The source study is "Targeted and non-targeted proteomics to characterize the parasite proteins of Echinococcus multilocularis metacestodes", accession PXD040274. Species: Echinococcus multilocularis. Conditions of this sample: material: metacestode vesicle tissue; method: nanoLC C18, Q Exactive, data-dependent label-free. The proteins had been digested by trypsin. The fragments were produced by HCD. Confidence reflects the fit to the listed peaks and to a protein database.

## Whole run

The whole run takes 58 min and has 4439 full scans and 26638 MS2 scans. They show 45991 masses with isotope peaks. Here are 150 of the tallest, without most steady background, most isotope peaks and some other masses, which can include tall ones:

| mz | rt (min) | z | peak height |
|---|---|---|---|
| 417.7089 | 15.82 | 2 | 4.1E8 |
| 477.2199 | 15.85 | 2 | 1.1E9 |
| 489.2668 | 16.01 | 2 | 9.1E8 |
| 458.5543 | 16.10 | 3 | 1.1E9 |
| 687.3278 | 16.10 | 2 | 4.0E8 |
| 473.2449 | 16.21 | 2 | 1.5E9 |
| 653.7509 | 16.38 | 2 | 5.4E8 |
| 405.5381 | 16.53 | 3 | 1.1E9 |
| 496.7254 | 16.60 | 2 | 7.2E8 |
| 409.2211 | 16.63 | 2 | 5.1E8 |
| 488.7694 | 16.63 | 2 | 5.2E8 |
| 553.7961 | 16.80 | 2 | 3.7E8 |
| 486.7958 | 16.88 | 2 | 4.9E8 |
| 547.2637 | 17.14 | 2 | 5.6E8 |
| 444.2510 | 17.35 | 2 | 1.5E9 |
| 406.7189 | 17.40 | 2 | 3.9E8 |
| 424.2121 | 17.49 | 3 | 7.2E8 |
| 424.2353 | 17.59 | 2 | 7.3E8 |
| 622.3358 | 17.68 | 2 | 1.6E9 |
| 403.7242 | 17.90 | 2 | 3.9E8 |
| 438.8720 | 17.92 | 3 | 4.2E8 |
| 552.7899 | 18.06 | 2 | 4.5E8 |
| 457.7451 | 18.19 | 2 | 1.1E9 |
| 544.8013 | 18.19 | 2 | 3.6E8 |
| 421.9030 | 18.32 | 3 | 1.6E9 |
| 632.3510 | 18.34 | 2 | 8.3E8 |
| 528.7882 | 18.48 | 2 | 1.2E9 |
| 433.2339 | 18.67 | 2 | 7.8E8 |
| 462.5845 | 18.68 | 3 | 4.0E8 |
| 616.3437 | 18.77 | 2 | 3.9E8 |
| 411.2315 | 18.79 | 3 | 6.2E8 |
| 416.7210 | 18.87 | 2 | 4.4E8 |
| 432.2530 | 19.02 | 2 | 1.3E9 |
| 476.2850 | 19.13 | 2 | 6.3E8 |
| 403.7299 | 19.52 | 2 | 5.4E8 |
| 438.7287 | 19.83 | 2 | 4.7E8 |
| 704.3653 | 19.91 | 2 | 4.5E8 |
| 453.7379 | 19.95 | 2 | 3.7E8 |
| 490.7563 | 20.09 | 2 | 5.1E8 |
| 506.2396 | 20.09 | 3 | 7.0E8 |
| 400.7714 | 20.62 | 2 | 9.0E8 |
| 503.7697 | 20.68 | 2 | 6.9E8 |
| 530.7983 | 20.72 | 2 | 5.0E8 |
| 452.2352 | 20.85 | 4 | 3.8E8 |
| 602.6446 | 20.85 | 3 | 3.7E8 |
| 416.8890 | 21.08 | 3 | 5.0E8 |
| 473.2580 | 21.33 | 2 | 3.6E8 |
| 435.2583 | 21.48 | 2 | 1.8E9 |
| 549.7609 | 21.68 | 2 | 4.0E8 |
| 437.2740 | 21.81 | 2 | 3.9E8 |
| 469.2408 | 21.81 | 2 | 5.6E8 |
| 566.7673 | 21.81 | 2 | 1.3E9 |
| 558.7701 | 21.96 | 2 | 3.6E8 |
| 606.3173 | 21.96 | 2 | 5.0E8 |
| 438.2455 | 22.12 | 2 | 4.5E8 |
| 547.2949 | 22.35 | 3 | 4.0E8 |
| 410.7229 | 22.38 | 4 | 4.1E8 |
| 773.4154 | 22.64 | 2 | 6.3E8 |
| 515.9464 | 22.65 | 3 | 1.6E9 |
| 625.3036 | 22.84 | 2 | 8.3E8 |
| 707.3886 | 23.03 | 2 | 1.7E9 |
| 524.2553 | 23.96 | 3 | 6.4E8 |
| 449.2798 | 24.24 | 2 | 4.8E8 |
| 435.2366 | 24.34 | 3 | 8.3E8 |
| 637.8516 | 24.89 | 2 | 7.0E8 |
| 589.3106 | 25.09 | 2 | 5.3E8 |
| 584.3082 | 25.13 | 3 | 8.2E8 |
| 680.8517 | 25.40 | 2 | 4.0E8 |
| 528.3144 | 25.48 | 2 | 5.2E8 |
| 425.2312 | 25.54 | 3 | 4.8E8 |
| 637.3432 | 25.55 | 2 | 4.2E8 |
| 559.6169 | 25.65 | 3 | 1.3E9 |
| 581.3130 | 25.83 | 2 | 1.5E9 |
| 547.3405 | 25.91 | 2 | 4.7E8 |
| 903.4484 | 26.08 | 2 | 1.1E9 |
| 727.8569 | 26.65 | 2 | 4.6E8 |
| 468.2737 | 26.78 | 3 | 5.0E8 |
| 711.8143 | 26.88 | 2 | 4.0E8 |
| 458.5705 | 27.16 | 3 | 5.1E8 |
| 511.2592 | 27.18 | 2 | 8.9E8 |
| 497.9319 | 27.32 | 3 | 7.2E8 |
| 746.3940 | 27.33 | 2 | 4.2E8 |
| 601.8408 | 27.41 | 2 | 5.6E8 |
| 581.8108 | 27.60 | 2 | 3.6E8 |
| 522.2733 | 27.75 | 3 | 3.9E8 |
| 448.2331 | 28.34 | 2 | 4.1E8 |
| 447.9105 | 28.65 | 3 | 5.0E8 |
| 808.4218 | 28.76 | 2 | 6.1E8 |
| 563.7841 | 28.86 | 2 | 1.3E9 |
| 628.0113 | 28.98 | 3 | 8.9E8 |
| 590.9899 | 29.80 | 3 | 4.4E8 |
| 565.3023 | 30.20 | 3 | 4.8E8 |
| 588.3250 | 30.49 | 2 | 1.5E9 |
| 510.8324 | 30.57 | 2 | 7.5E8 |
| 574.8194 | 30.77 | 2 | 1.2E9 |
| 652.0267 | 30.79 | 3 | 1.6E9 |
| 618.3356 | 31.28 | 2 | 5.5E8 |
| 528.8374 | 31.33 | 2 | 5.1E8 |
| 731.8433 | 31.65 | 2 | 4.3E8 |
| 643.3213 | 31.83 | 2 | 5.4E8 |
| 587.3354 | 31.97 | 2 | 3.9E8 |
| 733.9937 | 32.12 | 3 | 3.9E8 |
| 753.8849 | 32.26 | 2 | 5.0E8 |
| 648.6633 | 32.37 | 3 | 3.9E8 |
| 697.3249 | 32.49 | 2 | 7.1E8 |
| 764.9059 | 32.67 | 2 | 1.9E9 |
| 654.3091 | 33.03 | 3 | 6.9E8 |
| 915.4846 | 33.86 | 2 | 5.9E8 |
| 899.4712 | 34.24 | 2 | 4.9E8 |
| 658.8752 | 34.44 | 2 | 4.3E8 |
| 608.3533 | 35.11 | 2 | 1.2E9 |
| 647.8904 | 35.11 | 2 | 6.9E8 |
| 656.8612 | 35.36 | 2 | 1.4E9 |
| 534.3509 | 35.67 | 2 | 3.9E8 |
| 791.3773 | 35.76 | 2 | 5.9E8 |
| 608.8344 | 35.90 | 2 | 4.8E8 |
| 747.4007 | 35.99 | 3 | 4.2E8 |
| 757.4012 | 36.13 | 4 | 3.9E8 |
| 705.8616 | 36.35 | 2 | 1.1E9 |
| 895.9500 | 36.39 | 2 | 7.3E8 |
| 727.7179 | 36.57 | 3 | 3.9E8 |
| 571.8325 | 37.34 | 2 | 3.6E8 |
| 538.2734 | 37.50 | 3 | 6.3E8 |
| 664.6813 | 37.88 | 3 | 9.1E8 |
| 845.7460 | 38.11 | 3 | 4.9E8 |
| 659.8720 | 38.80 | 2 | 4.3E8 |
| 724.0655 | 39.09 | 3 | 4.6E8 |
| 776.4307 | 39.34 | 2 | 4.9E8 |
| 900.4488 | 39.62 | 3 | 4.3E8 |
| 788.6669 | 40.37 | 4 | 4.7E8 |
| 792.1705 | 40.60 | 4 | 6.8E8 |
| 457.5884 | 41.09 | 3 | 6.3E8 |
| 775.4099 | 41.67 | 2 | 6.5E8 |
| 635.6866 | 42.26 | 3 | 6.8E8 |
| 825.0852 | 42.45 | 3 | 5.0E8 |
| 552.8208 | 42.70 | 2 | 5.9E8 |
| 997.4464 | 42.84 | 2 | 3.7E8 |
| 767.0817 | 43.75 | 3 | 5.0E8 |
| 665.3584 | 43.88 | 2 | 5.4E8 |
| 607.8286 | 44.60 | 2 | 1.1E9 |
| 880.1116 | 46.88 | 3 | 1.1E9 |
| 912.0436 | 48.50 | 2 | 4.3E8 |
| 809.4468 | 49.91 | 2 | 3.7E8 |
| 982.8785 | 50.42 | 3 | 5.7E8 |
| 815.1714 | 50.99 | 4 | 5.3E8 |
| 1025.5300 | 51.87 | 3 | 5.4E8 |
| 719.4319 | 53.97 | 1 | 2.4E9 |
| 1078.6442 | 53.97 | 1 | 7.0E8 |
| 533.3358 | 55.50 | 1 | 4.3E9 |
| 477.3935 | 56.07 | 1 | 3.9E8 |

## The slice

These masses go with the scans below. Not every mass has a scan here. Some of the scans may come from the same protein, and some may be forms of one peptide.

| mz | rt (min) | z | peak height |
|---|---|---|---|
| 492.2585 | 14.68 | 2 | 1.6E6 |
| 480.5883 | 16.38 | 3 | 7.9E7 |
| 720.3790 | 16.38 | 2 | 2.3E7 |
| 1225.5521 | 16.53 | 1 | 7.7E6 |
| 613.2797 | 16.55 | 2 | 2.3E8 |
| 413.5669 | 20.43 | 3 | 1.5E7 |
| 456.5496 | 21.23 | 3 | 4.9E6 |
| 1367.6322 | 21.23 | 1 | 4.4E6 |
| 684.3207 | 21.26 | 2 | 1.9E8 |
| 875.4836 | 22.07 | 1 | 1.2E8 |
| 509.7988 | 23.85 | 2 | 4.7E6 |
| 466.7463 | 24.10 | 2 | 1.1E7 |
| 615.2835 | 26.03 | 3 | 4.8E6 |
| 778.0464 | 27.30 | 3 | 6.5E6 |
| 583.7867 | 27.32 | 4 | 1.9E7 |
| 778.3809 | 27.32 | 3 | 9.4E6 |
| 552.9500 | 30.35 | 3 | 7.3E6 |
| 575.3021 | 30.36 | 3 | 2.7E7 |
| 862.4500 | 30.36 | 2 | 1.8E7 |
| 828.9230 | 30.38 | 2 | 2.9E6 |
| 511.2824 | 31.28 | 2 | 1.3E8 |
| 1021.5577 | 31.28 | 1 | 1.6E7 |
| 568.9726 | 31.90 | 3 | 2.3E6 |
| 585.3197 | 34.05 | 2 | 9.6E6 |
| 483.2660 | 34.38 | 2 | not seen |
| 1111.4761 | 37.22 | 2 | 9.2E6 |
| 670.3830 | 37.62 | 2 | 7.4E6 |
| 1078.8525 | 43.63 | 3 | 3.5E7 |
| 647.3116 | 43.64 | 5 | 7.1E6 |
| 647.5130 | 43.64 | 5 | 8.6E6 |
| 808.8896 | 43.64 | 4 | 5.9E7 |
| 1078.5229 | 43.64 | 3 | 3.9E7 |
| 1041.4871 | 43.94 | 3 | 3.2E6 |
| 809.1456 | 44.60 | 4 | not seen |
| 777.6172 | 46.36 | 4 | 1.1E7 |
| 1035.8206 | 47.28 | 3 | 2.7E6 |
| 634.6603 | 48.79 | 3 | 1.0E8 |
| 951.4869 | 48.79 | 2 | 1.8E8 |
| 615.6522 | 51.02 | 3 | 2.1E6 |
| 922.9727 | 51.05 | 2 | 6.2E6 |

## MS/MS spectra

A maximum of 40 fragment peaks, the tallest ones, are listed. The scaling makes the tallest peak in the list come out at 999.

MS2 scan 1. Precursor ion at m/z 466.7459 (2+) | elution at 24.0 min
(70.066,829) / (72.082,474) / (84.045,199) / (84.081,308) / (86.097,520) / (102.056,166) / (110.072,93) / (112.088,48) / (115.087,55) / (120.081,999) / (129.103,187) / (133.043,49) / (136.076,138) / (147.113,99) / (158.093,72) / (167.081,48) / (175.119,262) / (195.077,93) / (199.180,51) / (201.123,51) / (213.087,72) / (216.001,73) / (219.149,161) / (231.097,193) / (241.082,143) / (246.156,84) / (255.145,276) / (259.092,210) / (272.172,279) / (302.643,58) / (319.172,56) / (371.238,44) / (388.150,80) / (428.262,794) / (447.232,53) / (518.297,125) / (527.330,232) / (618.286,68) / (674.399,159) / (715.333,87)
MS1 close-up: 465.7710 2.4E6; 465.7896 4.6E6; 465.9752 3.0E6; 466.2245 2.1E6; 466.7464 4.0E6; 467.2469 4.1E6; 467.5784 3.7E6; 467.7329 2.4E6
Top candidate: EEFVGVPR, probability 99%
Fragment annotation: Imm-P = 70.066; Imm-V = 72.082; Imm-E-H2O = 84.045; a1 = 102.056; Imm-R-NH3 = 112.088; Imm-F = 120.081; y1-NH3 = 158.093; y1 = 175.119; a2 = 231.097; b2-H2O = 241.082; y2-NH3 = 255.145; b2 = 259.092; y2 = 272.172; y3 = 371.238; b3-H2O = 388.150; y4 = 428.262; y5 = 527.330; y6 = 674.399

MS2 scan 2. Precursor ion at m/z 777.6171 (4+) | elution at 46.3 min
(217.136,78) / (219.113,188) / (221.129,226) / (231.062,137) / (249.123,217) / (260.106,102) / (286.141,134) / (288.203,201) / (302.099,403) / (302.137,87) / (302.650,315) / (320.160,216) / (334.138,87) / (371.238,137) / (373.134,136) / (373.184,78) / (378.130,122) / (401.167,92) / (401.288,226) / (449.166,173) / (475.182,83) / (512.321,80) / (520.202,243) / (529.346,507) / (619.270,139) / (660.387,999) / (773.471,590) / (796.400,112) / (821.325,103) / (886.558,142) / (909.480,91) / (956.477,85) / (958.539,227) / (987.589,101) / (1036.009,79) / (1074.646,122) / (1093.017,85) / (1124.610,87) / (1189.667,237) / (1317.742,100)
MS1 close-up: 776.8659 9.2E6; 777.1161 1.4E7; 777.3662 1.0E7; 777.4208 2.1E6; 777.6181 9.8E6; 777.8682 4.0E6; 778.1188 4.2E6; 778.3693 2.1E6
Top candidate: AFDDAVSDVDSANDDSYKDSTLIMQLLR with an M+3 precursor, probability 99%
Fragment annotation: b2 = 219.113; int(DD) = 231.062; int(MQ) = 260.106; int(DAV) = 286.141; y2 = 288.203; int(DDA) = 302.099; int(VSD) = 302.137; b3 = 334.138; int(FDD) = 378.130; int(DDAV) = 401.167; y3 = 401.288; b4 = 449.166; y4-NH3 = 512.321; b5 = 520.202; y4 = 529.346; b6 = 619.270; y5 = 660.387; y6 = 773.471; b8 = 821.325; y7 = 886.558; y16^2 = 956.477; y8 = 987.589; y9 = 1074.646; y19^2 = 1093.017; y10 = 1189.667; y11 = 1317.742

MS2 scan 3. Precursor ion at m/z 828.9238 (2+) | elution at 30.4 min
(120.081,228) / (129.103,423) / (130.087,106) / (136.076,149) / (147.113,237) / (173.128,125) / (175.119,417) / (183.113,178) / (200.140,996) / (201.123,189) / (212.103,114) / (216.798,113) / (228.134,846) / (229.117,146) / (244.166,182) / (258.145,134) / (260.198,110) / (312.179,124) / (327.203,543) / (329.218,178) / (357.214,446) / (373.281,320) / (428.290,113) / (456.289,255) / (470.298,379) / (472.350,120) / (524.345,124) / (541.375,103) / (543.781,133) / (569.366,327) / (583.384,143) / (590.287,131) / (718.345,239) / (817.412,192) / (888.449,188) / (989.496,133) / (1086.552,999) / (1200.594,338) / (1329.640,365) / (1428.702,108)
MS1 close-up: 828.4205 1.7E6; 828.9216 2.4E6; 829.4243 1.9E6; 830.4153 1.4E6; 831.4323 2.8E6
Top candidate: NLVENPTAVQFMHR with an M+1 precursor, probability 99%
Fragment annotation: Imm-F = 120.081; y1 = 175.119; a2 = 200.140; int(VE-CO) = 201.123; int(NP) = 212.103; b2 = 228.134; int(VE) = 229.117; y2 = 312.179; b3 = 327.203; y9^2 = 543.781; y4 = 590.287; y5 = 718.345; y6 = 817.412; y7 = 888.449; y8 = 989.496; y9 = 1086.552; y10 = 1200.594; y11 = 1329.640; y12 = 1428.702

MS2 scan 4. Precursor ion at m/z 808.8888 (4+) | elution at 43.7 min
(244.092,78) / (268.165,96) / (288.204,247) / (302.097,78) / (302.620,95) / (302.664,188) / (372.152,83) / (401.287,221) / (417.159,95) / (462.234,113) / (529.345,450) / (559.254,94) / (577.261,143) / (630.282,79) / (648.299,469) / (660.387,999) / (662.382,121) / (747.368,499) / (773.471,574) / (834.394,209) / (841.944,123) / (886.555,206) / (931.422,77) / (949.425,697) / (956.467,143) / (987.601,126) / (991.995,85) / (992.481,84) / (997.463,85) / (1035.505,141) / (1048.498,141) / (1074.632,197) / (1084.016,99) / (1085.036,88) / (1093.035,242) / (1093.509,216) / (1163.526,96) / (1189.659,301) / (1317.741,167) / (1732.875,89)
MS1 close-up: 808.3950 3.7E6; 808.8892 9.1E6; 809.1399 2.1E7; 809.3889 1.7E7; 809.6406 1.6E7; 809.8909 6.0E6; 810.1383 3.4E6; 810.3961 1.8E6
Top candidate: KAFDDAVSDVDSANDDSYKDSTLIMQLLR, probability 99%
Fragment annotation: y2 = 288.204; int(DDA) = 302.097; y3 = 401.287; int(SDVD) = 417.159; b4 = 462.234; y4 = 529.345; b5-H2O = 559.254; b5 = 577.261; b6-H2O = 630.282; b6 = 648.299; y5 = 660.387; b7 = 747.368; y6 = 773.471; b8 = 834.394; y14^2 = 841.944; y7 = 886.555; b9-H2O = 931.422; b9 = 949.425; y16^2 = 956.467; y8 = 987.601; y17^2 = 991.995; y18^2 = 1035.505; b10 = 1048.498; y9 = 1074.632; y19-H2O^2 = 1084.016; y19^2 = 1093.035; b11 = 1163.526; y10 = 1189.659

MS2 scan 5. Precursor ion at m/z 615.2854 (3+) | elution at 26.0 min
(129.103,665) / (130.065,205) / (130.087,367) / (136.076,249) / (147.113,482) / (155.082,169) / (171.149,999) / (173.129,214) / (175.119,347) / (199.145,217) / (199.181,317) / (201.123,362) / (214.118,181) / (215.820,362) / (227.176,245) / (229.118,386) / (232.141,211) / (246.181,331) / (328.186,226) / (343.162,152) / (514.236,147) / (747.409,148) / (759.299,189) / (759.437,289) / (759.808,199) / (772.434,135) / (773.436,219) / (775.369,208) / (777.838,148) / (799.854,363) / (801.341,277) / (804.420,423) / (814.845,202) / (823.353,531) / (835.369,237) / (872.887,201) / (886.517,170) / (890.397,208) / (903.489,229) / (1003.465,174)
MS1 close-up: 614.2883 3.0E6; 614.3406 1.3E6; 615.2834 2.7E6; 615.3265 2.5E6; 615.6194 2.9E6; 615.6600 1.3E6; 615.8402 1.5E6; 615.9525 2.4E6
Top candidate: QERC(+57.02)ADWARVGHC(+57.02)AK, probability 60%
Fragment annotation: y1-H2O = 129.103; y1-NH3 = 130.087; y1 = 147.113; y2-NH3 = 201.123

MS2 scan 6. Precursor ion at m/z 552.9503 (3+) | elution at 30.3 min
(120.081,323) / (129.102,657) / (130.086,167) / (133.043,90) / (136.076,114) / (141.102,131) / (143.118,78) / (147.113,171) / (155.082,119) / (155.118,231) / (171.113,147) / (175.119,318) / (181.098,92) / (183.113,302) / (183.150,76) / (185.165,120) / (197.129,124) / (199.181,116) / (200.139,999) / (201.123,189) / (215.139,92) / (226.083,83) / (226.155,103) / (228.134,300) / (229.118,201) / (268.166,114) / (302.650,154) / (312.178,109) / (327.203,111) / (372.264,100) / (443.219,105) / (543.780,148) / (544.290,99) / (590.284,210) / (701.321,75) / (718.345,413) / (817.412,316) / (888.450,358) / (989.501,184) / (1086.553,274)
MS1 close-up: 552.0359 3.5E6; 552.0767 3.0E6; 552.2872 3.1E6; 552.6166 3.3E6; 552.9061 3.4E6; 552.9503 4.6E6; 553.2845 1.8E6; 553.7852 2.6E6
Top candidate: NLVENPTAVQFMHR with an M+1 precursor, probability 99%
Fragment annotation: Imm-F = 120.081; int(AV-CO) = 143.118; int(AV) = 171.113; y1 = 175.119; a2 = 200.139; int(VE-CO) = 201.123; b2 = 228.134; int(VE) = 229.118; y2 = 312.178; b3 = 327.203; y3 = 443.219; y9^2 = 543.780; y4 = 590.284; y5-NH3 = 701.321; y5 = 718.345; y6 = 817.412; y7 = 888.450; y8 = 989.501; y9 = 1086.553

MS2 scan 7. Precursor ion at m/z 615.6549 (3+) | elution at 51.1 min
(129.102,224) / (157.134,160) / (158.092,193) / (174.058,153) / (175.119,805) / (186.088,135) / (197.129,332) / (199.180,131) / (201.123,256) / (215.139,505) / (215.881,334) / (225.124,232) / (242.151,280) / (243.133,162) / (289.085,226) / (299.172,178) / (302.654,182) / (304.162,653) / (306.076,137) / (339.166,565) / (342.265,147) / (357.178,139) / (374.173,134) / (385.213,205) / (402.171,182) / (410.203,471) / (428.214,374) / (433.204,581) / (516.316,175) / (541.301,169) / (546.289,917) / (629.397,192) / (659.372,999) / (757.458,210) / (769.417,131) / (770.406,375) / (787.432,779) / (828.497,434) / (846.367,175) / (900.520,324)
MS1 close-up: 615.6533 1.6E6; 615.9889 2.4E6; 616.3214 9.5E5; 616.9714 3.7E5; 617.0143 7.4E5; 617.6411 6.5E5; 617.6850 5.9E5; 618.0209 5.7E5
Top candidate: ELNAICSDVLQLIEER, probability 99%
Fragment annotation: y1-NH3 = 158.092; y1 = 175.119; int(NA) = 186.088; a2 = 215.139; b2-H2O = 225.124; int(LQ) = 242.151; b2 = 243.133; int(LNA) = 299.172; y2 = 304.162; int(CSD) = 306.076; b3-H2O = 339.166; b3 = 357.178; y6-H2O^2 = 385.213; b4-H2O = 410.203; b4 = 428.214; y3 = 433.204; b5 = 541.301; y4 = 546.289; y5 = 659.372; y6-H2O = 769.417; y6-NH3 = 770.406; y6 = 787.432; b8 = 846.367; y7 = 900.520

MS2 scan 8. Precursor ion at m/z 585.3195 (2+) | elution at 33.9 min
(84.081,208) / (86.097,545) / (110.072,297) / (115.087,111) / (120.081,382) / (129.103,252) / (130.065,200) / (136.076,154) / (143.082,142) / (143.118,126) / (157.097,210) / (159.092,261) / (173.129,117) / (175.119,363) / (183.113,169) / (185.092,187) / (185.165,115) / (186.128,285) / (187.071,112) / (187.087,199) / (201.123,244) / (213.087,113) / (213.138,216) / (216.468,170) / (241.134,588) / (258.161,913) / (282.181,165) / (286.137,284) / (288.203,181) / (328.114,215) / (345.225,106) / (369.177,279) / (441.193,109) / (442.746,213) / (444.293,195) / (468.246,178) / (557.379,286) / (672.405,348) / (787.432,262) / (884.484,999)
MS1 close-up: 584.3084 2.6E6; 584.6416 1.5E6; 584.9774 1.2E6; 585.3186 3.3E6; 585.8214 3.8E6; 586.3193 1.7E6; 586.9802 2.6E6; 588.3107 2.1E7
Top candidate: WVPDDLVVAR, probability 99%
Fragment annotation: Imm-L/I = 86.097; Imm-W = 159.092; y1 = 175.119; int(PD-CO) = 185.092; int(PD) = 213.087; a2 = 258.161; int(PDD) = 328.114; y3 = 345.225; y8^2 = 442.746; y4 = 444.293; y5 = 557.379; y6 = 672.405; y7 = 787.432; y8 = 884.484

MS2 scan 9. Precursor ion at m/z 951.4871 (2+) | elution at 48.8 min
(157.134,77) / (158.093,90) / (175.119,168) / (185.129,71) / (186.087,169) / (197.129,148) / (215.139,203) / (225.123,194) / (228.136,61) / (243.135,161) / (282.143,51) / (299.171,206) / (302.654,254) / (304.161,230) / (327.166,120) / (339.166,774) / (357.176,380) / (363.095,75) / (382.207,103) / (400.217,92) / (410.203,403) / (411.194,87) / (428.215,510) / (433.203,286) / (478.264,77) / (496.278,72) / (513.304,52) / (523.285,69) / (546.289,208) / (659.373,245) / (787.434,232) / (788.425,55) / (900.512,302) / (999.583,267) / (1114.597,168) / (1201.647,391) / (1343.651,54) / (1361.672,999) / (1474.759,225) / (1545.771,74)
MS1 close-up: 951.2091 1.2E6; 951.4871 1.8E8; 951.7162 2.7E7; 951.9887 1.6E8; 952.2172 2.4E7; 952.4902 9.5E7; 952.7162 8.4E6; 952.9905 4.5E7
Against scan 7, this peptide measures about 57.02 Da heavier. The peaks in common include that scan's b4, y1, y2, y3, y4, y5, y6 and y7.
Top candidate: ELNAIC(+57.02)SDVLQLIEER, probability 99%
Fragment annotation: int(AI-CO) = 157.134; y1-NH3 = 158.093; y1 = 175.119; int(AI) = 185.129; int(NA) = 186.087; a2 = 215.139; b2-H2O = 225.123; int(LN) = 228.136; b2 = 243.135; int(LNA) = 299.171; y2 = 304.161; b3-H2O = 339.166; b3 = 357.176; int(C(+57.02)SD) = 363.095; a4 = 400.217; b4-H2O = 410.203; b4 = 428.215; y3 = 433.203; b5-H2O = 523.285; y4 = 546.289; y5 = 659.373; y6 = 787.434; y7 = 900.512; y8 = 999.583; y9 = 1114.597; y10 = 1201.647; y11-H2O = 1343.651; y11 = 1361.672; y12 = 1474.759

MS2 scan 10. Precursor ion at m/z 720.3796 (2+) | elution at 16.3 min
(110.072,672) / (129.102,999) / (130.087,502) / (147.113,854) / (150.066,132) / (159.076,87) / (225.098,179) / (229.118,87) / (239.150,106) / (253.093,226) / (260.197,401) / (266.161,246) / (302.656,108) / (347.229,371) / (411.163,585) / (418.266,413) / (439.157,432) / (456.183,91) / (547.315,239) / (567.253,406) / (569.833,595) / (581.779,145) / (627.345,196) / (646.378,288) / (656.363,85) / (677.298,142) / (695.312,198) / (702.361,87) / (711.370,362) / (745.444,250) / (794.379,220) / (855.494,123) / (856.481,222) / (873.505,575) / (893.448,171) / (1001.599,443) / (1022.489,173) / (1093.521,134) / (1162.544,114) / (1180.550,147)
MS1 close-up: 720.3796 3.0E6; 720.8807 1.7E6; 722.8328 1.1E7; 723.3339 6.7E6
Top candidate: GEDHKQVVEASLK, probability 99%
Fragment annotation: Imm-H = 110.072; y1-H2O = 129.102; y1-NH3 = 130.087; y1 = 147.113; a2 = 159.076; int(DH-CO) = 225.098; int(VE) = 229.118; int(DH) = 253.093; y2 = 260.197; int(HK) = 266.161; y3 = 347.229; a4 = 411.163; y4 = 418.266; b4 = 439.157; b5 = 567.253; y10^2 = 569.833; b11-H2O^2 = 581.779; y11^2 = 627.345; y6 = 646.378; b6-H2O = 677.298; b6 = 695.312; p-H2O^2 = 711.370; y7 = 745.444; b7 = 794.379; y8-H2O = 855.494; y8-NH3 = 856.481; y8 = 873.505; b8 = 893.448; y9 = 1001.599; b9 = 1022.489; b10 = 1093.521; b11-H2O = 1162.544; b11 = 1180.550

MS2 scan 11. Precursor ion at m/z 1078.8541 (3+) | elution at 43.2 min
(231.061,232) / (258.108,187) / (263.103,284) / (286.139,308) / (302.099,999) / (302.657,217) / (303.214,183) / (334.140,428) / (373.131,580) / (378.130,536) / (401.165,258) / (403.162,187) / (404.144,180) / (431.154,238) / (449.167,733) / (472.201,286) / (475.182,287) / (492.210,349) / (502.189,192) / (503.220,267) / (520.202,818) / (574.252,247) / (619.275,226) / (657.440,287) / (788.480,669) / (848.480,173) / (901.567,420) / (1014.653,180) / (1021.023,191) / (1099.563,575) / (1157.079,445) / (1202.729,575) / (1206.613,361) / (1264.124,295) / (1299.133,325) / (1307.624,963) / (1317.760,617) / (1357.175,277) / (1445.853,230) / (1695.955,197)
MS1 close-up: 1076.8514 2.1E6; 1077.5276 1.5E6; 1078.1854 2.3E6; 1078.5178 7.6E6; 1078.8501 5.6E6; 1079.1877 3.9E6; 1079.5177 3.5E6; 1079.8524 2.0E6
Top candidate: none found

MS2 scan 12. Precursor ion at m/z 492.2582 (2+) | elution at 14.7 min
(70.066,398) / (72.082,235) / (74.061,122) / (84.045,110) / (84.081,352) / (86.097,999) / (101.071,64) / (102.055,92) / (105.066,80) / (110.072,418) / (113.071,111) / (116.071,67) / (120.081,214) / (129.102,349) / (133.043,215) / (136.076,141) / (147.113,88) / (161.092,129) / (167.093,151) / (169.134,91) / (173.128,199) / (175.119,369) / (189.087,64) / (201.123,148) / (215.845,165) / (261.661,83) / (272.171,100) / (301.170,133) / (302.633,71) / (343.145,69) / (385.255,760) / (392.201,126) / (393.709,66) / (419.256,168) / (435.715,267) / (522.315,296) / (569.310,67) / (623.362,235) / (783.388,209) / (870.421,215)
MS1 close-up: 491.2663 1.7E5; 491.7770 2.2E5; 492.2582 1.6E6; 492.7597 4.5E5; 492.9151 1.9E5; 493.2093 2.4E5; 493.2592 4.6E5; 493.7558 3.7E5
Top candidate: LSC(+57.02)THPIR, probability 99%
Fragment annotation: Imm-P = 70.066; Imm-T = 74.061; Imm-L/I = 86.097; Imm-H = 110.072; Imm-C(cam) = 133.043; a2 = 173.128; y1 = 175.119; b2 = 201.123; y4^2 = 261.661; b3-H2O = 343.145; y3 = 385.255; y6^2 = 392.201; y7^2 = 435.715; y4 = 522.315; y5 = 623.362; y6 = 783.388; y7 = 870.421

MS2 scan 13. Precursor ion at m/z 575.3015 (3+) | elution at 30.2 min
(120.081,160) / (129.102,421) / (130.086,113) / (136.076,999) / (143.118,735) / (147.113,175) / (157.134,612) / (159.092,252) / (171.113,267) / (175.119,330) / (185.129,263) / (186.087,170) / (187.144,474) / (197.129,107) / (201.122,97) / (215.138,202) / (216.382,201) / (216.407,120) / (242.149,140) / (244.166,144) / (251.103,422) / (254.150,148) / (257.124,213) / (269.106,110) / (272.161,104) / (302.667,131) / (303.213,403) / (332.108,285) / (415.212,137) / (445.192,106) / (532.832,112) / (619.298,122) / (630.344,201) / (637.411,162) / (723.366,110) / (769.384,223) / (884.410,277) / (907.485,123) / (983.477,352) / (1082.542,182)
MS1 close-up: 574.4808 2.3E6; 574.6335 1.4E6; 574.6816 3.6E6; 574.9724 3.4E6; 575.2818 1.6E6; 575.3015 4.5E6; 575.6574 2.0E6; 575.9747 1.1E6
Top candidate: GITINAAVVDYSTDKR with an M+1 precursor, probability 90%
Fragment annotation: Imm-Y = 136.076; a2 = 143.118; b2 = 171.113; y1 = 175.119; int(NA) = 186.087; int(IT-CO) = 187.144; int(IT-H2O) = 197.129; int(IT) = 215.138; int(AAV) = 242.149; a3 = 244.166; int(YS) = 251.103; b3-H2O = 254.150; int(NAA) = 257.124; b3 = 272.161; y2 = 303.213; y6 = 769.384; y7 = 884.410; y8 = 983.477; y9 = 1082.542

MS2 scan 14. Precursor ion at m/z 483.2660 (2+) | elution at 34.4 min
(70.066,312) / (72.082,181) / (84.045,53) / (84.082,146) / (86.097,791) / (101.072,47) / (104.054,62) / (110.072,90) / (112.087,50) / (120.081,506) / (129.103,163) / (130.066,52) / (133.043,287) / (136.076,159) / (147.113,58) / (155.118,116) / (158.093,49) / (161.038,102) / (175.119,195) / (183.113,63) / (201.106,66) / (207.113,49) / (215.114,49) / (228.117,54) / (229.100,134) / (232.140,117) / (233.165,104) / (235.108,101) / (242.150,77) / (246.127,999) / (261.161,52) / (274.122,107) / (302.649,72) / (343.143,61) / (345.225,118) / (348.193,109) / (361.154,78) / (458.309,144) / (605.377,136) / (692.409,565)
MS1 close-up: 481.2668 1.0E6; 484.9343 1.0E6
Top candidate: C(+57.02)LSFLIGR, probability 99%
Fragment annotation: Imm-L/I = 86.097; Imm-R-NH3 = 112.087; Imm-F = 120.081; a1 = 133.043; y1-NH3 = 158.093; y1 = 175.119; int(SF-CO) = 207.113; y2-NH3 = 215.114; y2 = 232.140; int(FL-CO) = 233.165; int(SF) = 235.108; a2 = 246.127; int(FL) = 261.161; b2 = 274.122; b3-H2O = 343.143; y3 = 345.225; int(LSF) = 348.193; b3 = 361.154; y4 = 458.309; y5 = 605.377; y6 = 692.409

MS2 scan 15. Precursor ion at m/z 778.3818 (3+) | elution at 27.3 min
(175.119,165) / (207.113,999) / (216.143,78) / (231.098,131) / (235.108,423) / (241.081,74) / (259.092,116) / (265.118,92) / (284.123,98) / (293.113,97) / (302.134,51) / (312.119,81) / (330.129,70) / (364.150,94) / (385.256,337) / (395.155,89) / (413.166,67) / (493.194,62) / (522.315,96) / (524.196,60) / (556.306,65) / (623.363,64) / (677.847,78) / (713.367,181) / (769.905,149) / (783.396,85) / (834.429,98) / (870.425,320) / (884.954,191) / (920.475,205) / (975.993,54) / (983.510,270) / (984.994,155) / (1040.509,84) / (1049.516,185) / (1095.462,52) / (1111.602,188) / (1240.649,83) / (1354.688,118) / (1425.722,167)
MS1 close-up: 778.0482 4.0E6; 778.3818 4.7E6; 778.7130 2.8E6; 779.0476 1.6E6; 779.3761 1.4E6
Top candidate: AYEEATEIANEKLSC(+57.02)THPIR with an M+1 precursor, probability 99%
Fragment annotation: y1 = 175.119; a2 = 207.113; int(TE) = 231.098; b2 = 235.108; int(EE-H2O) = 241.081; int(EE) = 259.092; int(YE-CO) = 265.118; int(EAT-H2O) = 284.123; int(YE) = 293.113; int(EAT) = 302.134; int(EEA-H2O) = 312.119; int(EEA) = 330.129; b3 = 364.150; y3 = 385.256; b4 = 493.194; y4 = 522.315; y9^2 = 556.306; y5 = 623.363; y11^2 = 677.847; y12^2 = 713.367; y13^2 = 769.905; y6 = 783.396; y14^2 = 834.429; y7 = 870.425; y15^2 = 884.954; y16^2 = 920.475; y17-H2O^2 = 975.993; y8 = 983.510; y17^2 = 984.994; y18-H2O^2 = 1040.509; y18^2 = 1049.516; y9 = 1111.602; y10 = 1240.649; y11 = 1354.688; y12 = 1425.722

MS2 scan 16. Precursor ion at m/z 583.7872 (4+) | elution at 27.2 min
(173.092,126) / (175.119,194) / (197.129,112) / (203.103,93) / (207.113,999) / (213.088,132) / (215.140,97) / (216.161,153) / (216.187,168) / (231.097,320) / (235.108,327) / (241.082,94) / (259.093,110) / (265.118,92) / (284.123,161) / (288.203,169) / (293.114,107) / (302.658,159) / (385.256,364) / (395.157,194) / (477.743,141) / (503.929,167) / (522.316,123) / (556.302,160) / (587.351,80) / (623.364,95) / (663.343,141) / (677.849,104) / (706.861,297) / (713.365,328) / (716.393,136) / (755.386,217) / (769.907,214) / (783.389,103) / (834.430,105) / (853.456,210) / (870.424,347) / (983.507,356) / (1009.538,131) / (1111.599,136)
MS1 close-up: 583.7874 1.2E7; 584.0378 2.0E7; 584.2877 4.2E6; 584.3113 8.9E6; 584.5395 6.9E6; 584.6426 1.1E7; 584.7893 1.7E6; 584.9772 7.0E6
Compared with scan 12, this peptide measures about 1348.62 Da heavier. The peaks in common include that scan's y1, y3, y4, y5, y6 and y7.
Top candidate: AYEEATEIANEKLSC(+57.02)THPIR, probability 99%
Fragment annotation: int(AT) = 173.092; y1 = 175.119; int(TE-CO) = 203.103; a2 = 207.113; int(TE-H2O) = 213.088; int(TE) = 231.097; b2 = 235.108; int(EE-H2O) = 241.082; int(EE) = 259.093; int(YE-CO) = 265.118; y2 = 288.203; int(YE) = 293.114; y3 = 385.256; y4 = 522.316; y9^2 = 556.302; y5 = 623.364; y11^2 = 677.849; y12^2 = 713.365; y13^2 = 769.907; y6 = 783.389; y14^2 = 834.430; y7 = 870.424; y8 = 983.507; y9 = 1111.599
Probable co-eluting peptide: AAVPSGASTGVHEAVELR (3+, m/z 584.31): y5 = 587.351; y6 = 716.393; y7 = 853.456; y9 = 1009.538

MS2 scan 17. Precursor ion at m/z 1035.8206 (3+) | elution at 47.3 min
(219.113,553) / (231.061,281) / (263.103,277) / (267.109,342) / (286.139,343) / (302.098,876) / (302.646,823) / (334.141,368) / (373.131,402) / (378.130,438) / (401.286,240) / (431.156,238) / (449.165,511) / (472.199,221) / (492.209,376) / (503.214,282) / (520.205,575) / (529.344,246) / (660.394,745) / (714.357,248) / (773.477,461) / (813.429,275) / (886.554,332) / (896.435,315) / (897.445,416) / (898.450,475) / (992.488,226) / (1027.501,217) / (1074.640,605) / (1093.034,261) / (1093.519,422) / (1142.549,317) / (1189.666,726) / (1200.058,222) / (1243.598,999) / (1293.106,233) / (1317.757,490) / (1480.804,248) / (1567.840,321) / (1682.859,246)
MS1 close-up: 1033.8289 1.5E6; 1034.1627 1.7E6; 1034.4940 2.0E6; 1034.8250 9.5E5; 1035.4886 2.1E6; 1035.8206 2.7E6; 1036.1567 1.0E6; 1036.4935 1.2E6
Top candidate: AFDDAVSDVDSANDDSYKDSTLIMQLLR with an M+1 precursor, probability 99%
Fragment annotation: b2 = 219.113; int(DD) = 231.061; int(FD) = 263.103; int(DAV) = 286.139; int(DDA) = 302.098; b3 = 334.141; int(FDD) = 378.130; y3 = 401.286; b4-H2O = 431.156; b4 = 449.165; a5 = 492.209; b5 = 520.205; y4 = 529.344; y5 = 660.394; y6 = 773.477; y7 = 886.554; y9 = 1074.640; y19^2 = 1093.034; y20^2 = 1142.549; y10 = 1189.666; y21^2 = 1200.058; y22^2 = 1243.598; y23^2 = 1293.106; y11 = 1317.757; y12 = 1480.804; y13 = 1567.840; y14 = 1682.859

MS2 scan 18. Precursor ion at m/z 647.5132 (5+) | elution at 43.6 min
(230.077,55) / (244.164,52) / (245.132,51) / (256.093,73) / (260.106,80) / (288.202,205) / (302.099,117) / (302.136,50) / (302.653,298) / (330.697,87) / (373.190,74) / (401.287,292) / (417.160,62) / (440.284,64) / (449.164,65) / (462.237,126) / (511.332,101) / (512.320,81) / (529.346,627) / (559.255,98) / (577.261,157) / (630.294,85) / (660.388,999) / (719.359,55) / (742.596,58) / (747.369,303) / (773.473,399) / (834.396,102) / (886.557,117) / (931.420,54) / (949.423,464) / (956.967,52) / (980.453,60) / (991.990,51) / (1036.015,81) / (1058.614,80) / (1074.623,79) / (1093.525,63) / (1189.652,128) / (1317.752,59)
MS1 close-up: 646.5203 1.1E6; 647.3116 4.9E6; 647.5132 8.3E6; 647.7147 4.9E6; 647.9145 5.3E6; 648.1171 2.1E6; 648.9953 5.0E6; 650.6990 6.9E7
Top candidate: KAFDDAVSDVDSANDDSYKDSTLIMQLLR with an M+1 precursor, probability 80%; else KAFDDAVSDVDSAN(+0.98)DDSYKDSTLIMQLLR, probability 15%
Fragment annotation (best match): int(ND) = 230.077; int(IM) = 245.132; int(MQ) = 260.106; y2 = 288.202; int(DDA) = 302.099; int(VSD) = 302.136; y5^2 = 330.697; int(IMQ) = 373.190; y3 = 401.287; int(SDVD) = 417.160; int(AFDD) = 449.164; b4 = 462.237; y4-H2O = 511.332; y4-NH3 = 512.320; y4 = 529.346; b5-H2O = 559.255; b5 = 577.261; b6-H2O = 630.294; y5 = 660.388; b7 = 747.369; y6 = 773.473; b8 = 834.396; y7 = 886.557; b9-H2O = 931.420; b9 = 949.423; y17^2 = 991.990; y9 = 1074.623; y10 = 1189.652; y11 = 1317.752

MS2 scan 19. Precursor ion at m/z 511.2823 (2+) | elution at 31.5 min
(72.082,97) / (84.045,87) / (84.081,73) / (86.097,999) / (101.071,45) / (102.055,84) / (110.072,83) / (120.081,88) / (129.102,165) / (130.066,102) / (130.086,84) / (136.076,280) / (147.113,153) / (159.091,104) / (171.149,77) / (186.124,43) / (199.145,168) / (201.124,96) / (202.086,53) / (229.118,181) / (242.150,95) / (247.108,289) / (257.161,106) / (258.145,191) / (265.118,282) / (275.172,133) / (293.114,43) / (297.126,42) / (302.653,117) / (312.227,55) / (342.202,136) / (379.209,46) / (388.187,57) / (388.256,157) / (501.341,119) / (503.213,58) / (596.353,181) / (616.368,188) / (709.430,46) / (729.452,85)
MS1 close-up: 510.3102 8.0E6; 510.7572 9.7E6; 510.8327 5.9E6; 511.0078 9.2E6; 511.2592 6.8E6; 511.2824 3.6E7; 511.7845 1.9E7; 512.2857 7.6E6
Top candidate: EYLDILQK, probability 99%
Fragment annotation: Imm-E-H2O = 84.045; Imm-K-NH3 = 84.081; Imm-L/I = 86.097; Imm-Q = 101.071; a1 = 102.055; y1-H2O = 129.102; y1-NH3 = 130.086; Imm-Y = 136.076; y1 = 147.113; int(LD-CO) = 201.124; int(LD) = 229.118; int(LQ) = 242.150; y2-H2O = 257.161; y2-NH3 = 258.145; a2 = 265.118; y2 = 275.172; b2 = 293.114; int(LDI) = 342.202; b3-H2O = 388.187; y3 = 388.256; y4 = 501.341; b4-H2O = 503.213; y5 = 616.368; y6 = 729.452

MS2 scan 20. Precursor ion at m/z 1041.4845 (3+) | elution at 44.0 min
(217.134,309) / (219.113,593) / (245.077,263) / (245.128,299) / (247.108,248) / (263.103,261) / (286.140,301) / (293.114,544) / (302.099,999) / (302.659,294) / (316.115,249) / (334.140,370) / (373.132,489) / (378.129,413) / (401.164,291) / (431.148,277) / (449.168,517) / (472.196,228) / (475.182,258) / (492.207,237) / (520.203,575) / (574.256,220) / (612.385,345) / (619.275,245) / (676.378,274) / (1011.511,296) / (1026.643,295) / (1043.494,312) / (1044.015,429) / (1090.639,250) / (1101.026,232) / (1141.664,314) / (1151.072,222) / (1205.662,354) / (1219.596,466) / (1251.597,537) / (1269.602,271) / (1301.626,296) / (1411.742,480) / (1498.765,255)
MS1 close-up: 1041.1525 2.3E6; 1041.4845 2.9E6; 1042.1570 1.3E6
Top candidate: AFDDAVSDVDSANDDSYKDSTLIM(+15.99)QLLR with an M+2 precursor, probability 90%
Fragment annotation: b2 = 219.113; int(DAV) = 286.140; int(DDA) = 302.099; b3 = 334.140; int(FDD) = 378.129; int(DDAV) = 401.164; b4-H2O = 431.148; b4 = 449.168; a5 = 492.207; b5 = 520.203; y5-CH4SO = 612.385; b6 = 619.275; y5 = 676.378; y18-CH4SO^2 = 1011.511; y18^2 = 1043.494; y9 = 1090.639; y19^2 = 1101.026; y10-CH4SO = 1141.664; y10 = 1205.662; y22-CH4SO^2 = 1219.596; y22^2 = 1251.597

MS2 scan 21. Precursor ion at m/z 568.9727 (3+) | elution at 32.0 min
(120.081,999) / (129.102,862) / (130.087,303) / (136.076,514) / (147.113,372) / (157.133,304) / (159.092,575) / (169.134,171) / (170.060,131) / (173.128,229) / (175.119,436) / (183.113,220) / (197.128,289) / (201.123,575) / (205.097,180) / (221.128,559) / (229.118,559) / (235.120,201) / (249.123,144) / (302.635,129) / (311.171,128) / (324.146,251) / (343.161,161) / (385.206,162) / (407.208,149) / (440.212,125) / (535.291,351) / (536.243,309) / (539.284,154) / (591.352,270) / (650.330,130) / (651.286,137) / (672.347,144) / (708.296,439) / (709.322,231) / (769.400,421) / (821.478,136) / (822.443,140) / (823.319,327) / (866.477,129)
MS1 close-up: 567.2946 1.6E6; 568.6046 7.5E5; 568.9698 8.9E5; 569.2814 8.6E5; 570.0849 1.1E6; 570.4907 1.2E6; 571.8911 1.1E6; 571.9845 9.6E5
Top candidate: WHGTGLGLLPHGPSFK with an M+1 precursor, probability 90%
Fragment annotation: Imm-F = 120.081; y1-H2O = 129.102; y1-NH3 = 130.087; y1 = 147.113; Imm-W = 159.092; b2 = 324.146; y7^2 = 385.206; y5 = 535.291; y6 = 672.347; y7 = 769.400

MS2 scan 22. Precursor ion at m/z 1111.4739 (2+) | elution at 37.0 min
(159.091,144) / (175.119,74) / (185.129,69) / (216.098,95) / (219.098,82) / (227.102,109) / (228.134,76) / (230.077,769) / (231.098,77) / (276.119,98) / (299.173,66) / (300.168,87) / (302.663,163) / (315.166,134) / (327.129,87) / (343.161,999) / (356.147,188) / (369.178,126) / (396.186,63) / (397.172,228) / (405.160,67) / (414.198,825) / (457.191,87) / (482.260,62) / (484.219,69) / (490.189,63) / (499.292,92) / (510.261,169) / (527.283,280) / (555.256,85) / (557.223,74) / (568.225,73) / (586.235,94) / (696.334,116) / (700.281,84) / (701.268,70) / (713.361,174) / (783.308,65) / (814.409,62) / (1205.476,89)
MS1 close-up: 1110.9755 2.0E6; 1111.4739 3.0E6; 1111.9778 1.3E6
Top candidate: DNLALWTSDPEETENTEGAE with an M+1 precursor, probability 98%
Fragment annotation: Imm-W = 159.091; int(LA) = 185.129; int(NT) = 216.098; y2 = 219.098; int(PE) = 227.102; int(NL) = 228.134; b2 = 230.077; int(ET) = 231.098; y3 = 276.119; int(NLA) = 299.173; int(LW) = 300.168; a3 = 315.166; b3 = 343.161; int(PEE) = 356.147; b4-H2O = 396.186; b4-NH3 = 397.172; y4 = 405.160; b4 = 414.198; int(PEET) = 457.191; b5-NH3 = 510.261; b5 = 527.283; int(PEETE) = 586.235; b6-NH3 = 696.334; int(PEETEN) = 700.281; b6 = 713.361; b7 = 814.409; y11 = 1205.476

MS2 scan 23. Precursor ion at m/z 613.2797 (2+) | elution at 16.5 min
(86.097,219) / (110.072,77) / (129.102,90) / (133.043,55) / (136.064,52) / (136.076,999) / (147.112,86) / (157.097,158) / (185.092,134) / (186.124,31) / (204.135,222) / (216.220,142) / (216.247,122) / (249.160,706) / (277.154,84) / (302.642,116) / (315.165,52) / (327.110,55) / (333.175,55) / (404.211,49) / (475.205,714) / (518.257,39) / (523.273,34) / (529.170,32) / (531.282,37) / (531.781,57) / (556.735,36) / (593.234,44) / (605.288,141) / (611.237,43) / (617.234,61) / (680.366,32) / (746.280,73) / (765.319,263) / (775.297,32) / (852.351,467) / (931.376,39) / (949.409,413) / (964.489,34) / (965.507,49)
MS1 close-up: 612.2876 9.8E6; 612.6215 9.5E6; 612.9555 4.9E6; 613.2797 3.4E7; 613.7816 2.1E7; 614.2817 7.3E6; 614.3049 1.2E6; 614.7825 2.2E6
Top candidate: LYPSC(+57.02)SNAEGK, probability 99%
Fragment annotation: Imm-L/I = 86.097; y1-H2O = 129.102; Imm-C(cam) = 133.043; Imm-Y = 136.076; y1 = 147.112; int(PS-CO) = 157.097; int(PS) = 185.092; y2-H2O = 186.124; y2 = 204.135; a2 = 249.160; b2 = 277.154; y3-H2O = 315.165; y3 = 333.175; y4 = 404.211; y9^2 = 475.205; y5 = 518.257; y10^2 = 556.735; y6 = 605.288; int(PSC(+57.02)SNA) = 617.234; y7 = 765.319; y8 = 852.351; y9 = 949.409

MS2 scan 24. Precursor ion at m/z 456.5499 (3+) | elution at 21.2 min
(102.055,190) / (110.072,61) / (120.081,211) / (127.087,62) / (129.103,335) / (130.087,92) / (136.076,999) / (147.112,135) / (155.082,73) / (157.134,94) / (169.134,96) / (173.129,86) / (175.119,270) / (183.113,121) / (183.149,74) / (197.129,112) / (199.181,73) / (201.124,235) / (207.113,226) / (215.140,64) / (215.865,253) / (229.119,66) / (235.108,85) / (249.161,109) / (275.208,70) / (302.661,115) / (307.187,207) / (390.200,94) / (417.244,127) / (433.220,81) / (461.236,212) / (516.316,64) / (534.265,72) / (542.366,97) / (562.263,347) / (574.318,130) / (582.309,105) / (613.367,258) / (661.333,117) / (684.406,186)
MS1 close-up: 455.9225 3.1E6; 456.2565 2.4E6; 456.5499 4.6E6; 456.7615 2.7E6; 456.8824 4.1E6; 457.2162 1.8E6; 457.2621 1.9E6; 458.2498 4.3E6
Top candidate: AYEEATEIANEK, probability 90%
Fragment annotation: Imm-E = 102.055; y1-H2O = 129.103; y1-NH3 = 130.087; Imm-Y = 136.076; y1 = 147.112; a2 = 207.113; b2 = 235.108; y3 = 390.200; y4 = 461.236; y5 = 574.318

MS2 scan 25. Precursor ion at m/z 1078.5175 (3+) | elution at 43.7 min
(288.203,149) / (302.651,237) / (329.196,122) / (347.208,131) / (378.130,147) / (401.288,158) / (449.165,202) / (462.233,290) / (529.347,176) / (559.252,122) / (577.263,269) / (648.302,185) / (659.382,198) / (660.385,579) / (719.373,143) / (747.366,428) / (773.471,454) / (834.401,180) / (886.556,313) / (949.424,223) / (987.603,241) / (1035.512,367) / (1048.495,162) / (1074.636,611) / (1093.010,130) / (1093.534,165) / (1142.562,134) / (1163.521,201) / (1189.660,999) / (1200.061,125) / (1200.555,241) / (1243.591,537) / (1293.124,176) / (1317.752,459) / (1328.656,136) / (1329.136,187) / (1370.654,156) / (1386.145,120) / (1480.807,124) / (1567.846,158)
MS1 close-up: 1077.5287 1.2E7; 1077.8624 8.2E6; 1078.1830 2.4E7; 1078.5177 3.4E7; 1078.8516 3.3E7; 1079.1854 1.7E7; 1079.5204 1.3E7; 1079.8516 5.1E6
Top candidate: KAFDDAVSDVDSANDDSYKDSTLIMQLLR with an M+1 precursor, probability 99%
Fragment annotation: y2 = 288.203; b3-H2O = 329.196; b3 = 347.208; int(FDD) = 378.130; y3 = 401.288; int(AFDD) = 449.165; b4 = 462.233; y4 = 529.347; b5-H2O = 559.252; b5 = 577.263; b6 = 648.302; y11^2 = 659.382; y5 = 660.385; a7 = 719.373; b7 = 747.366; y6 = 773.471; b8 = 834.401; y7 = 886.556; b9 = 949.424; y8 = 987.603; y18^2 = 1035.512; b10 = 1048.495; y9 = 1074.636; y20^2 = 1142.562; b11 = 1163.521; y10 = 1189.660; y21^2 = 1200.061; y21^2+i = 1200.555; y22^2 = 1243.591; y23^2 = 1293.124; y11 = 1317.752; y24^2 = 1328.656; y25^2 = 1386.145; y12 = 1480.807; y13 = 1567.846

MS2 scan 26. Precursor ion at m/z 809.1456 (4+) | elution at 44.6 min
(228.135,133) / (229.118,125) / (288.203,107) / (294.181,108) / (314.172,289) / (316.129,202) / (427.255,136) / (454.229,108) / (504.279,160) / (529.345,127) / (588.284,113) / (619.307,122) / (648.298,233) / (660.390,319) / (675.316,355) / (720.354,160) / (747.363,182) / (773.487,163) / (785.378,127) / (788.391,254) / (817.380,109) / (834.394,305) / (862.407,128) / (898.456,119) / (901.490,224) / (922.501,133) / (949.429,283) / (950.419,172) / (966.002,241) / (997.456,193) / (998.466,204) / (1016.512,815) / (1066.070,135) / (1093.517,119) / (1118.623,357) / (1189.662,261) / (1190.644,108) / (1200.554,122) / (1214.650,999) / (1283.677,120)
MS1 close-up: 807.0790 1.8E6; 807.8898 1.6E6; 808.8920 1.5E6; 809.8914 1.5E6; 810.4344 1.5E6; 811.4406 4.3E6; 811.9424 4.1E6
Top candidate: KAFDDAVSDVDSANDDSYKDSTLIMQLLR with an M+1 precursor, probability 45%; else KAFDDAVSDVDSAN(+0.98)DDSYKDSTLIMQLLR, probability 45%
Fragment annotation (best match): y2 = 288.203; y4 = 529.345; b6 = 648.298; y5 = 660.390; b7 = 747.363; b8-NH3 = 817.380; b8 = 834.394; y23^3 = 862.407; b9 = 949.429; y10 = 1189.662

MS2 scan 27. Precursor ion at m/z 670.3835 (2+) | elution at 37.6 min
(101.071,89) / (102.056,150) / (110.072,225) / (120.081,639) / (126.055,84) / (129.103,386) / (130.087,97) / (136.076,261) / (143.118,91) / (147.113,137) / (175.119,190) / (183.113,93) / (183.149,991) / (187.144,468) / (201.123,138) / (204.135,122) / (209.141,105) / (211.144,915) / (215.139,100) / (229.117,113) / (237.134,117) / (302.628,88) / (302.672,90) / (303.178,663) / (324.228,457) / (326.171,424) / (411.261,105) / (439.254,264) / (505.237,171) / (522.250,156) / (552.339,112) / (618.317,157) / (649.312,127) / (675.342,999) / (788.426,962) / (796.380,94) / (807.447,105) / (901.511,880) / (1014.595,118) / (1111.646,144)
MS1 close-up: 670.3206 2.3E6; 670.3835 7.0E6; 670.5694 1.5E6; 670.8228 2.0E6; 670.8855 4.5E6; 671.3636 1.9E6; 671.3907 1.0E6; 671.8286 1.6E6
Top candidate: IDPIIIGLSDGAR, probability 99%
Fragment annotation: y1 = 175.119; int(PI-CO) = 183.149; a2 = 201.123; int(PI) = 211.144; b2 = 229.117; y3 = 303.178; int(PII) = 324.228; b3 = 326.171; a4 = 411.261; b4 = 439.254; y5 = 505.237; b5 = 552.339; y6 = 618.317; y7 = 675.342; y8 = 788.426; y9 = 901.511; y10 = 1014.595; y11 = 1111.646

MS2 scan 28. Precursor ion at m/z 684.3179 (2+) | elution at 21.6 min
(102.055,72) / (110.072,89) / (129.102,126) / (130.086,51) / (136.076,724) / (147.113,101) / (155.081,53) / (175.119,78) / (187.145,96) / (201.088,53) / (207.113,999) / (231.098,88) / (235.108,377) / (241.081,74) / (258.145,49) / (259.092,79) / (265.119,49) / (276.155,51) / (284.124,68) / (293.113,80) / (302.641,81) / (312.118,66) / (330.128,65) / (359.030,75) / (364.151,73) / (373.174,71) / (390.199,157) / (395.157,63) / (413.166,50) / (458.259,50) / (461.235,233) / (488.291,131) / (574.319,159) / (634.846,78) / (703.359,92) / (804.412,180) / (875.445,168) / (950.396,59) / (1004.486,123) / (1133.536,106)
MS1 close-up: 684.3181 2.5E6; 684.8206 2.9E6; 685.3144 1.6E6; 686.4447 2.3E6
Same neutral mass as scan 24, in a different charge state and at about the same time. The peaks in common include scan 24's b2, y1, y3, y4 and y5.
Top candidate: AYEEATEIANEK, probability 99%
Fragment annotation: Imm-E = 102.055; y1-H2O = 129.102; y1-NH3 = 130.086; Imm-Y = 136.076; y1 = 147.113; int(EA) = 201.088; a2 = 207.113; int(TE) = 231.098; b2 = 235.108; int(EE-H2O) = 241.081; y2-H2O = 258.145; int(EE) = 259.092; int(YE-CO) = 265.119; y2 = 276.155; int(YE) = 293.113; int(EEA-H2O) = 312.118; int(EEA) = 330.128; b3 = 364.151; y3-NH3 = 373.174; y3 = 390.199; y4 = 461.235; y5 = 574.319; y6 = 703.359; y7 = 804.412; y8 = 875.445; y9 = 1004.486; y10 = 1133.536

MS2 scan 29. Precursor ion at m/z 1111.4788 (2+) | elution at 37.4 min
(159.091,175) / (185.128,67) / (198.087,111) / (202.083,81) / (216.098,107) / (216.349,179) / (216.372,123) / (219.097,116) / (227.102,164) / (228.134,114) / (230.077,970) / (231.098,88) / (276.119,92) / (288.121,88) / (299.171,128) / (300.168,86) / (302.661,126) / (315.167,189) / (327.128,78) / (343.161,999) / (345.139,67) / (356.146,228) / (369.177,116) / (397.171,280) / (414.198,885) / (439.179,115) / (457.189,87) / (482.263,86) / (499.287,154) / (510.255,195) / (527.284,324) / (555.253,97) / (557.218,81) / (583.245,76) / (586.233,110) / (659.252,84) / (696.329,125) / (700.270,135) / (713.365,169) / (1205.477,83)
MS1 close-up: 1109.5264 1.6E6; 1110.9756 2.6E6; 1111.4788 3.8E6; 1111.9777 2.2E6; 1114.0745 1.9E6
Top candidate: DNLALWTSDPEETENTEGAE with an M+1 precursor, probability 90%
Fragment annotation: Imm-W = 159.091; int(LA) = 185.128; int(NT-H2O) = 198.087; a2 = 202.083; int(NT) = 216.098; y2 = 219.097; int(PE) = 227.102; int(NL) = 228.134; b2 = 230.077; int(ET) = 231.098; y3 = 276.119; int(TEG) = 288.121; int(NLA) = 299.171; int(LW) = 300.168; a3 = 315.167; int(TEN-H2O) = 327.128; b3 = 343.161; int(TEN) = 345.139; int(PEE) = 356.146; b4-NH3 = 397.171; b4 = 414.198; int(PEET) = 457.189; a5 = 499.287; b5-NH3 = 510.255; b5 = 527.284; int(PEETE) = 586.233; b6-NH3 = 696.329; b6 = 713.365; y11 = 1205.477

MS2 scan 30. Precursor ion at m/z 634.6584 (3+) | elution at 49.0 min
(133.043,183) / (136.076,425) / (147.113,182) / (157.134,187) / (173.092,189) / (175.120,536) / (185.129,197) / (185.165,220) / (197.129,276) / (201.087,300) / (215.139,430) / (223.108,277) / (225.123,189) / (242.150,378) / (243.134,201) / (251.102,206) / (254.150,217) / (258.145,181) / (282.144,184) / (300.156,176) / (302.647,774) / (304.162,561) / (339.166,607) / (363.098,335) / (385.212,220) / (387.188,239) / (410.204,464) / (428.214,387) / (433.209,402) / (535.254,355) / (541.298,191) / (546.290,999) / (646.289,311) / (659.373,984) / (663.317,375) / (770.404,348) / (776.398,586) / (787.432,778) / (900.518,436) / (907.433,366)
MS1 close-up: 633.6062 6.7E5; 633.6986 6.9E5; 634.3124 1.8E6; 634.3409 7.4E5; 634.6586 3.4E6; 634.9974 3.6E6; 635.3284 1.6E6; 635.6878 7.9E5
The same neutral mass as scan 9, in a different charge state and at about the same time. The peaks in common include scan 9's b4, y1, y2, y3, y4, y5, y6 and y7.
Top candidate: ELNAIC(+57.02)SDVLQLIEER, probability 99%
Fragment annotation: Imm-C(cam) = 133.043; int(AI-CO) = 157.134; y1 = 175.120; int(AI) = 185.129; a2 = 215.139; b2-H2O = 225.123; int(LQ) = 242.150; b2 = 243.134; y2 = 304.162; b3-H2O = 339.166; int(C(+57.02)SD) = 363.098; y6-H2O^2 = 385.212; b4-H2O = 410.204; b4 = 428.214; y3 = 433.209; b5 = 541.298; y4 = 546.290; y5 = 659.373; y6-NH3 = 770.404; y6 = 787.432; y7 = 900.518

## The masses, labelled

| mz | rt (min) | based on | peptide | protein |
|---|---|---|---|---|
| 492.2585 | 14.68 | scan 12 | LSC(+57.02)THPIR | 14-3-3 protein zeta:delta (A0A068YL65) |
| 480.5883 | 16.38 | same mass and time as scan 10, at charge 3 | GEDHKQVVEASLK | 14-3-3 protein zeta:delta (A0A068YL65) |
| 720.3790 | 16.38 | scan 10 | GEDHKQVVEASLK | 14-3-3 protein zeta:delta (A0A068YL65) |
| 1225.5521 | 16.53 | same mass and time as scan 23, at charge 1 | LYPSC(+57.02)SNAEGK | 14-3-3 protein zeta:delta (A0A068YL65) |
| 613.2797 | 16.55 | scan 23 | LYPSC(+57.02)SNAEGK | 14-3-3 protein zeta:delta (A0A068YL65) |
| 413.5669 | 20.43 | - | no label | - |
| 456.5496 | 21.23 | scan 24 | AYEEATEIANEK | 14-3-3 protein zeta:delta (A0A068YL65) |
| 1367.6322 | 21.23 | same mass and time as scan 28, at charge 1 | AYEEATEIANEK | 14-3-3 protein zeta:delta (A0A068YL65) |
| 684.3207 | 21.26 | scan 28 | AYEEATEIANEK | 14-3-3 protein zeta:delta (A0A068YL65) |
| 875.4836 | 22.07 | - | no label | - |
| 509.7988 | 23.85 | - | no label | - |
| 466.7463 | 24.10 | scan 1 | EEFVGVPR | Cytochrome c oxidase subunit XV assembly (A0A068XXX4) |
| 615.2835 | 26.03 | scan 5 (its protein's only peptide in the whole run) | QERC(+57.02)ADWARVGHC(+57.02)AK (uncertain) | Metalloendopeptidase (A0A068Y1M8), if the peptide is right (rests on one peptide) |
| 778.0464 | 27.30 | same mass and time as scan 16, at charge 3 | AYEEATEIANEKLSC(+57.02)THPIR | 14-3-3 protein zeta:delta (A0A068YL65) |
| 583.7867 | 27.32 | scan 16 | AYEEATEIANEKLSC(+57.02)THPIR | 14-3-3 protein zeta:delta (A0A068YL65) |
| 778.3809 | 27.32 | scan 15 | AYEEATEIANEKLSC(+57.02)THPIR with an M+1 precursor | 14-3-3 protein zeta:delta (A0A068YL65) |
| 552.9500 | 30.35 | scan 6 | NLVENPTAVQFMHR with an M+1 precursor | Cytochrome c oxidase subunit XV assembly (A0A068XXX4) |
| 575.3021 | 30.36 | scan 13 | GITINAAVVDYSTDKR with an M+1 precursor | Elongation factor Tu (A0A087VY79) |
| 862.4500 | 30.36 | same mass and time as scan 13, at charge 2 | GITINAAVVDYSTDKR with an M+1 precursor | Elongation factor Tu (A0A087VY79) |
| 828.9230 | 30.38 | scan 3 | NLVENPTAVQFMHR with an M+1 precursor | Cytochrome c oxidase subunit XV assembly (A0A068XXX4) |
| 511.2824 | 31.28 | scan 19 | EYLDILQK | 14-3-3 protein zeta:delta (A0A068YL65) |
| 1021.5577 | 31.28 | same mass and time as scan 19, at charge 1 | EYLDILQK | 14-3-3 protein zeta:delta (A0A068YL65) |
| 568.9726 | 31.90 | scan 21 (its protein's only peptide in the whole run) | WHGTGLGLLPHGPSFK with an M+1 precursor | THAP domain containing protein 4 (A0A068Y8W3) (rests on one peptide) |
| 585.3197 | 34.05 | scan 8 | WVPDDLVVAR | Cytochrome c oxidase subunit XV assembly (A0A068XXX4) |
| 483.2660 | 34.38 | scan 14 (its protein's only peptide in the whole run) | C(+57.02)LSFLIGR | THAP domain containing protein 4 (A0A068Y8W3) (rests on one peptide) |
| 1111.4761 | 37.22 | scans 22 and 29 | DNLALWTSDPEETENTEGAE with an M+1 precursor | 14-3-3 protein zeta:delta (A0A068YL65) |
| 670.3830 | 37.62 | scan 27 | IDPIIIGLSDGAR | Cytochrome c oxidase subunit XV assembly (A0A068XXX4) |
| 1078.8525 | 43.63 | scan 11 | no label | - |
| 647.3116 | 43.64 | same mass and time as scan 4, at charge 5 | KAFDDAVSDVDSANDDSYKDSTLIMQLLR | 14-3-3 protein zeta:delta (A0A068YL65) |
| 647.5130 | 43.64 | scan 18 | KAFDDAVSDVDSANDDSYKDSTLIMQLLR with an M+1 precursor (uncertain) | 14-3-3 protein zeta:delta (A0A068YL65) |
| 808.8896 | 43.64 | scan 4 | KAFDDAVSDVDSANDDSYKDSTLIMQLLR | 14-3-3 protein zeta:delta (A0A068YL65) |
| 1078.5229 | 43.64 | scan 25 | KAFDDAVSDVDSANDDSYKDSTLIMQLLR with an M+1 precursor | 14-3-3 protein zeta:delta (A0A068YL65) |
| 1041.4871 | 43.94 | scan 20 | AFDDAVSDVDSANDDSYKDSTLIM(+15.99)QLLR with an M+2 precursor | 14-3-3 protein zeta:delta (A0A068YL65) |
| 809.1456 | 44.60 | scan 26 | KAFDDAVSDVDSANDDSYKDSTLIMQLLR with an M+1 precursor (uncertain) | 14-3-3 protein zeta:delta (A0A068YL65) |
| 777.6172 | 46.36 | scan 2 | AFDDAVSDVDSANDDSYKDSTLIMQLLR with an M+3 precursor | 14-3-3 protein zeta:delta (A0A068YL65) |
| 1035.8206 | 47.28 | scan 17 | AFDDAVSDVDSANDDSYKDSTLIMQLLR with an M+1 precursor | 14-3-3 protein zeta:delta (A0A068YL65) |
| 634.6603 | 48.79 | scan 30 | ELNAIC(+57.02)SDVLQLIEER | 14-3-3 protein zeta:delta (A0A068YL65) |
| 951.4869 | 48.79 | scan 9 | ELNAIC(+57.02)SDVLQLIEER | 14-3-3 protein zeta:delta (A0A068YL65) |
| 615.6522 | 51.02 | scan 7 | ELNAICSDVLQLIEER | 14-3-3 protein zeta:delta (A0A068YL65) |
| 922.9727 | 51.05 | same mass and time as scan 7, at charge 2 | ELNAICSDVLQLIEER | 14-3-3 protein zeta:delta (A0A068YL65) |

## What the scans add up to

- Scans 1, 3, 6, 8 and 27: 4 peptides of Cytochrome c oxidase subunit XV assembly (EmuJ_000451100, A0A068XXX4). These scans cover residues 41-53, 208-215, 298-307 and 314-327 of its 415 residues.
- Scans 2, 4, 7, 9, 10, 12, 15, 16, 17, 18, 19, 20, 22, 23, 24, 25, 26, 28, 29 and 30: 10 peptides of 14-3-3 protein zeta:delta (EmuJ_001060100, A0A068YL65). These scans cover residues 95-129, 149-181 and 208-256 of its 256 residues.
- Scans 14 and 21: 2 peptides of THAP domain containing protein 4 (EmuJ_000886000, A0A068Y8W3). These scans cover residues 10-33 of its 162 residues.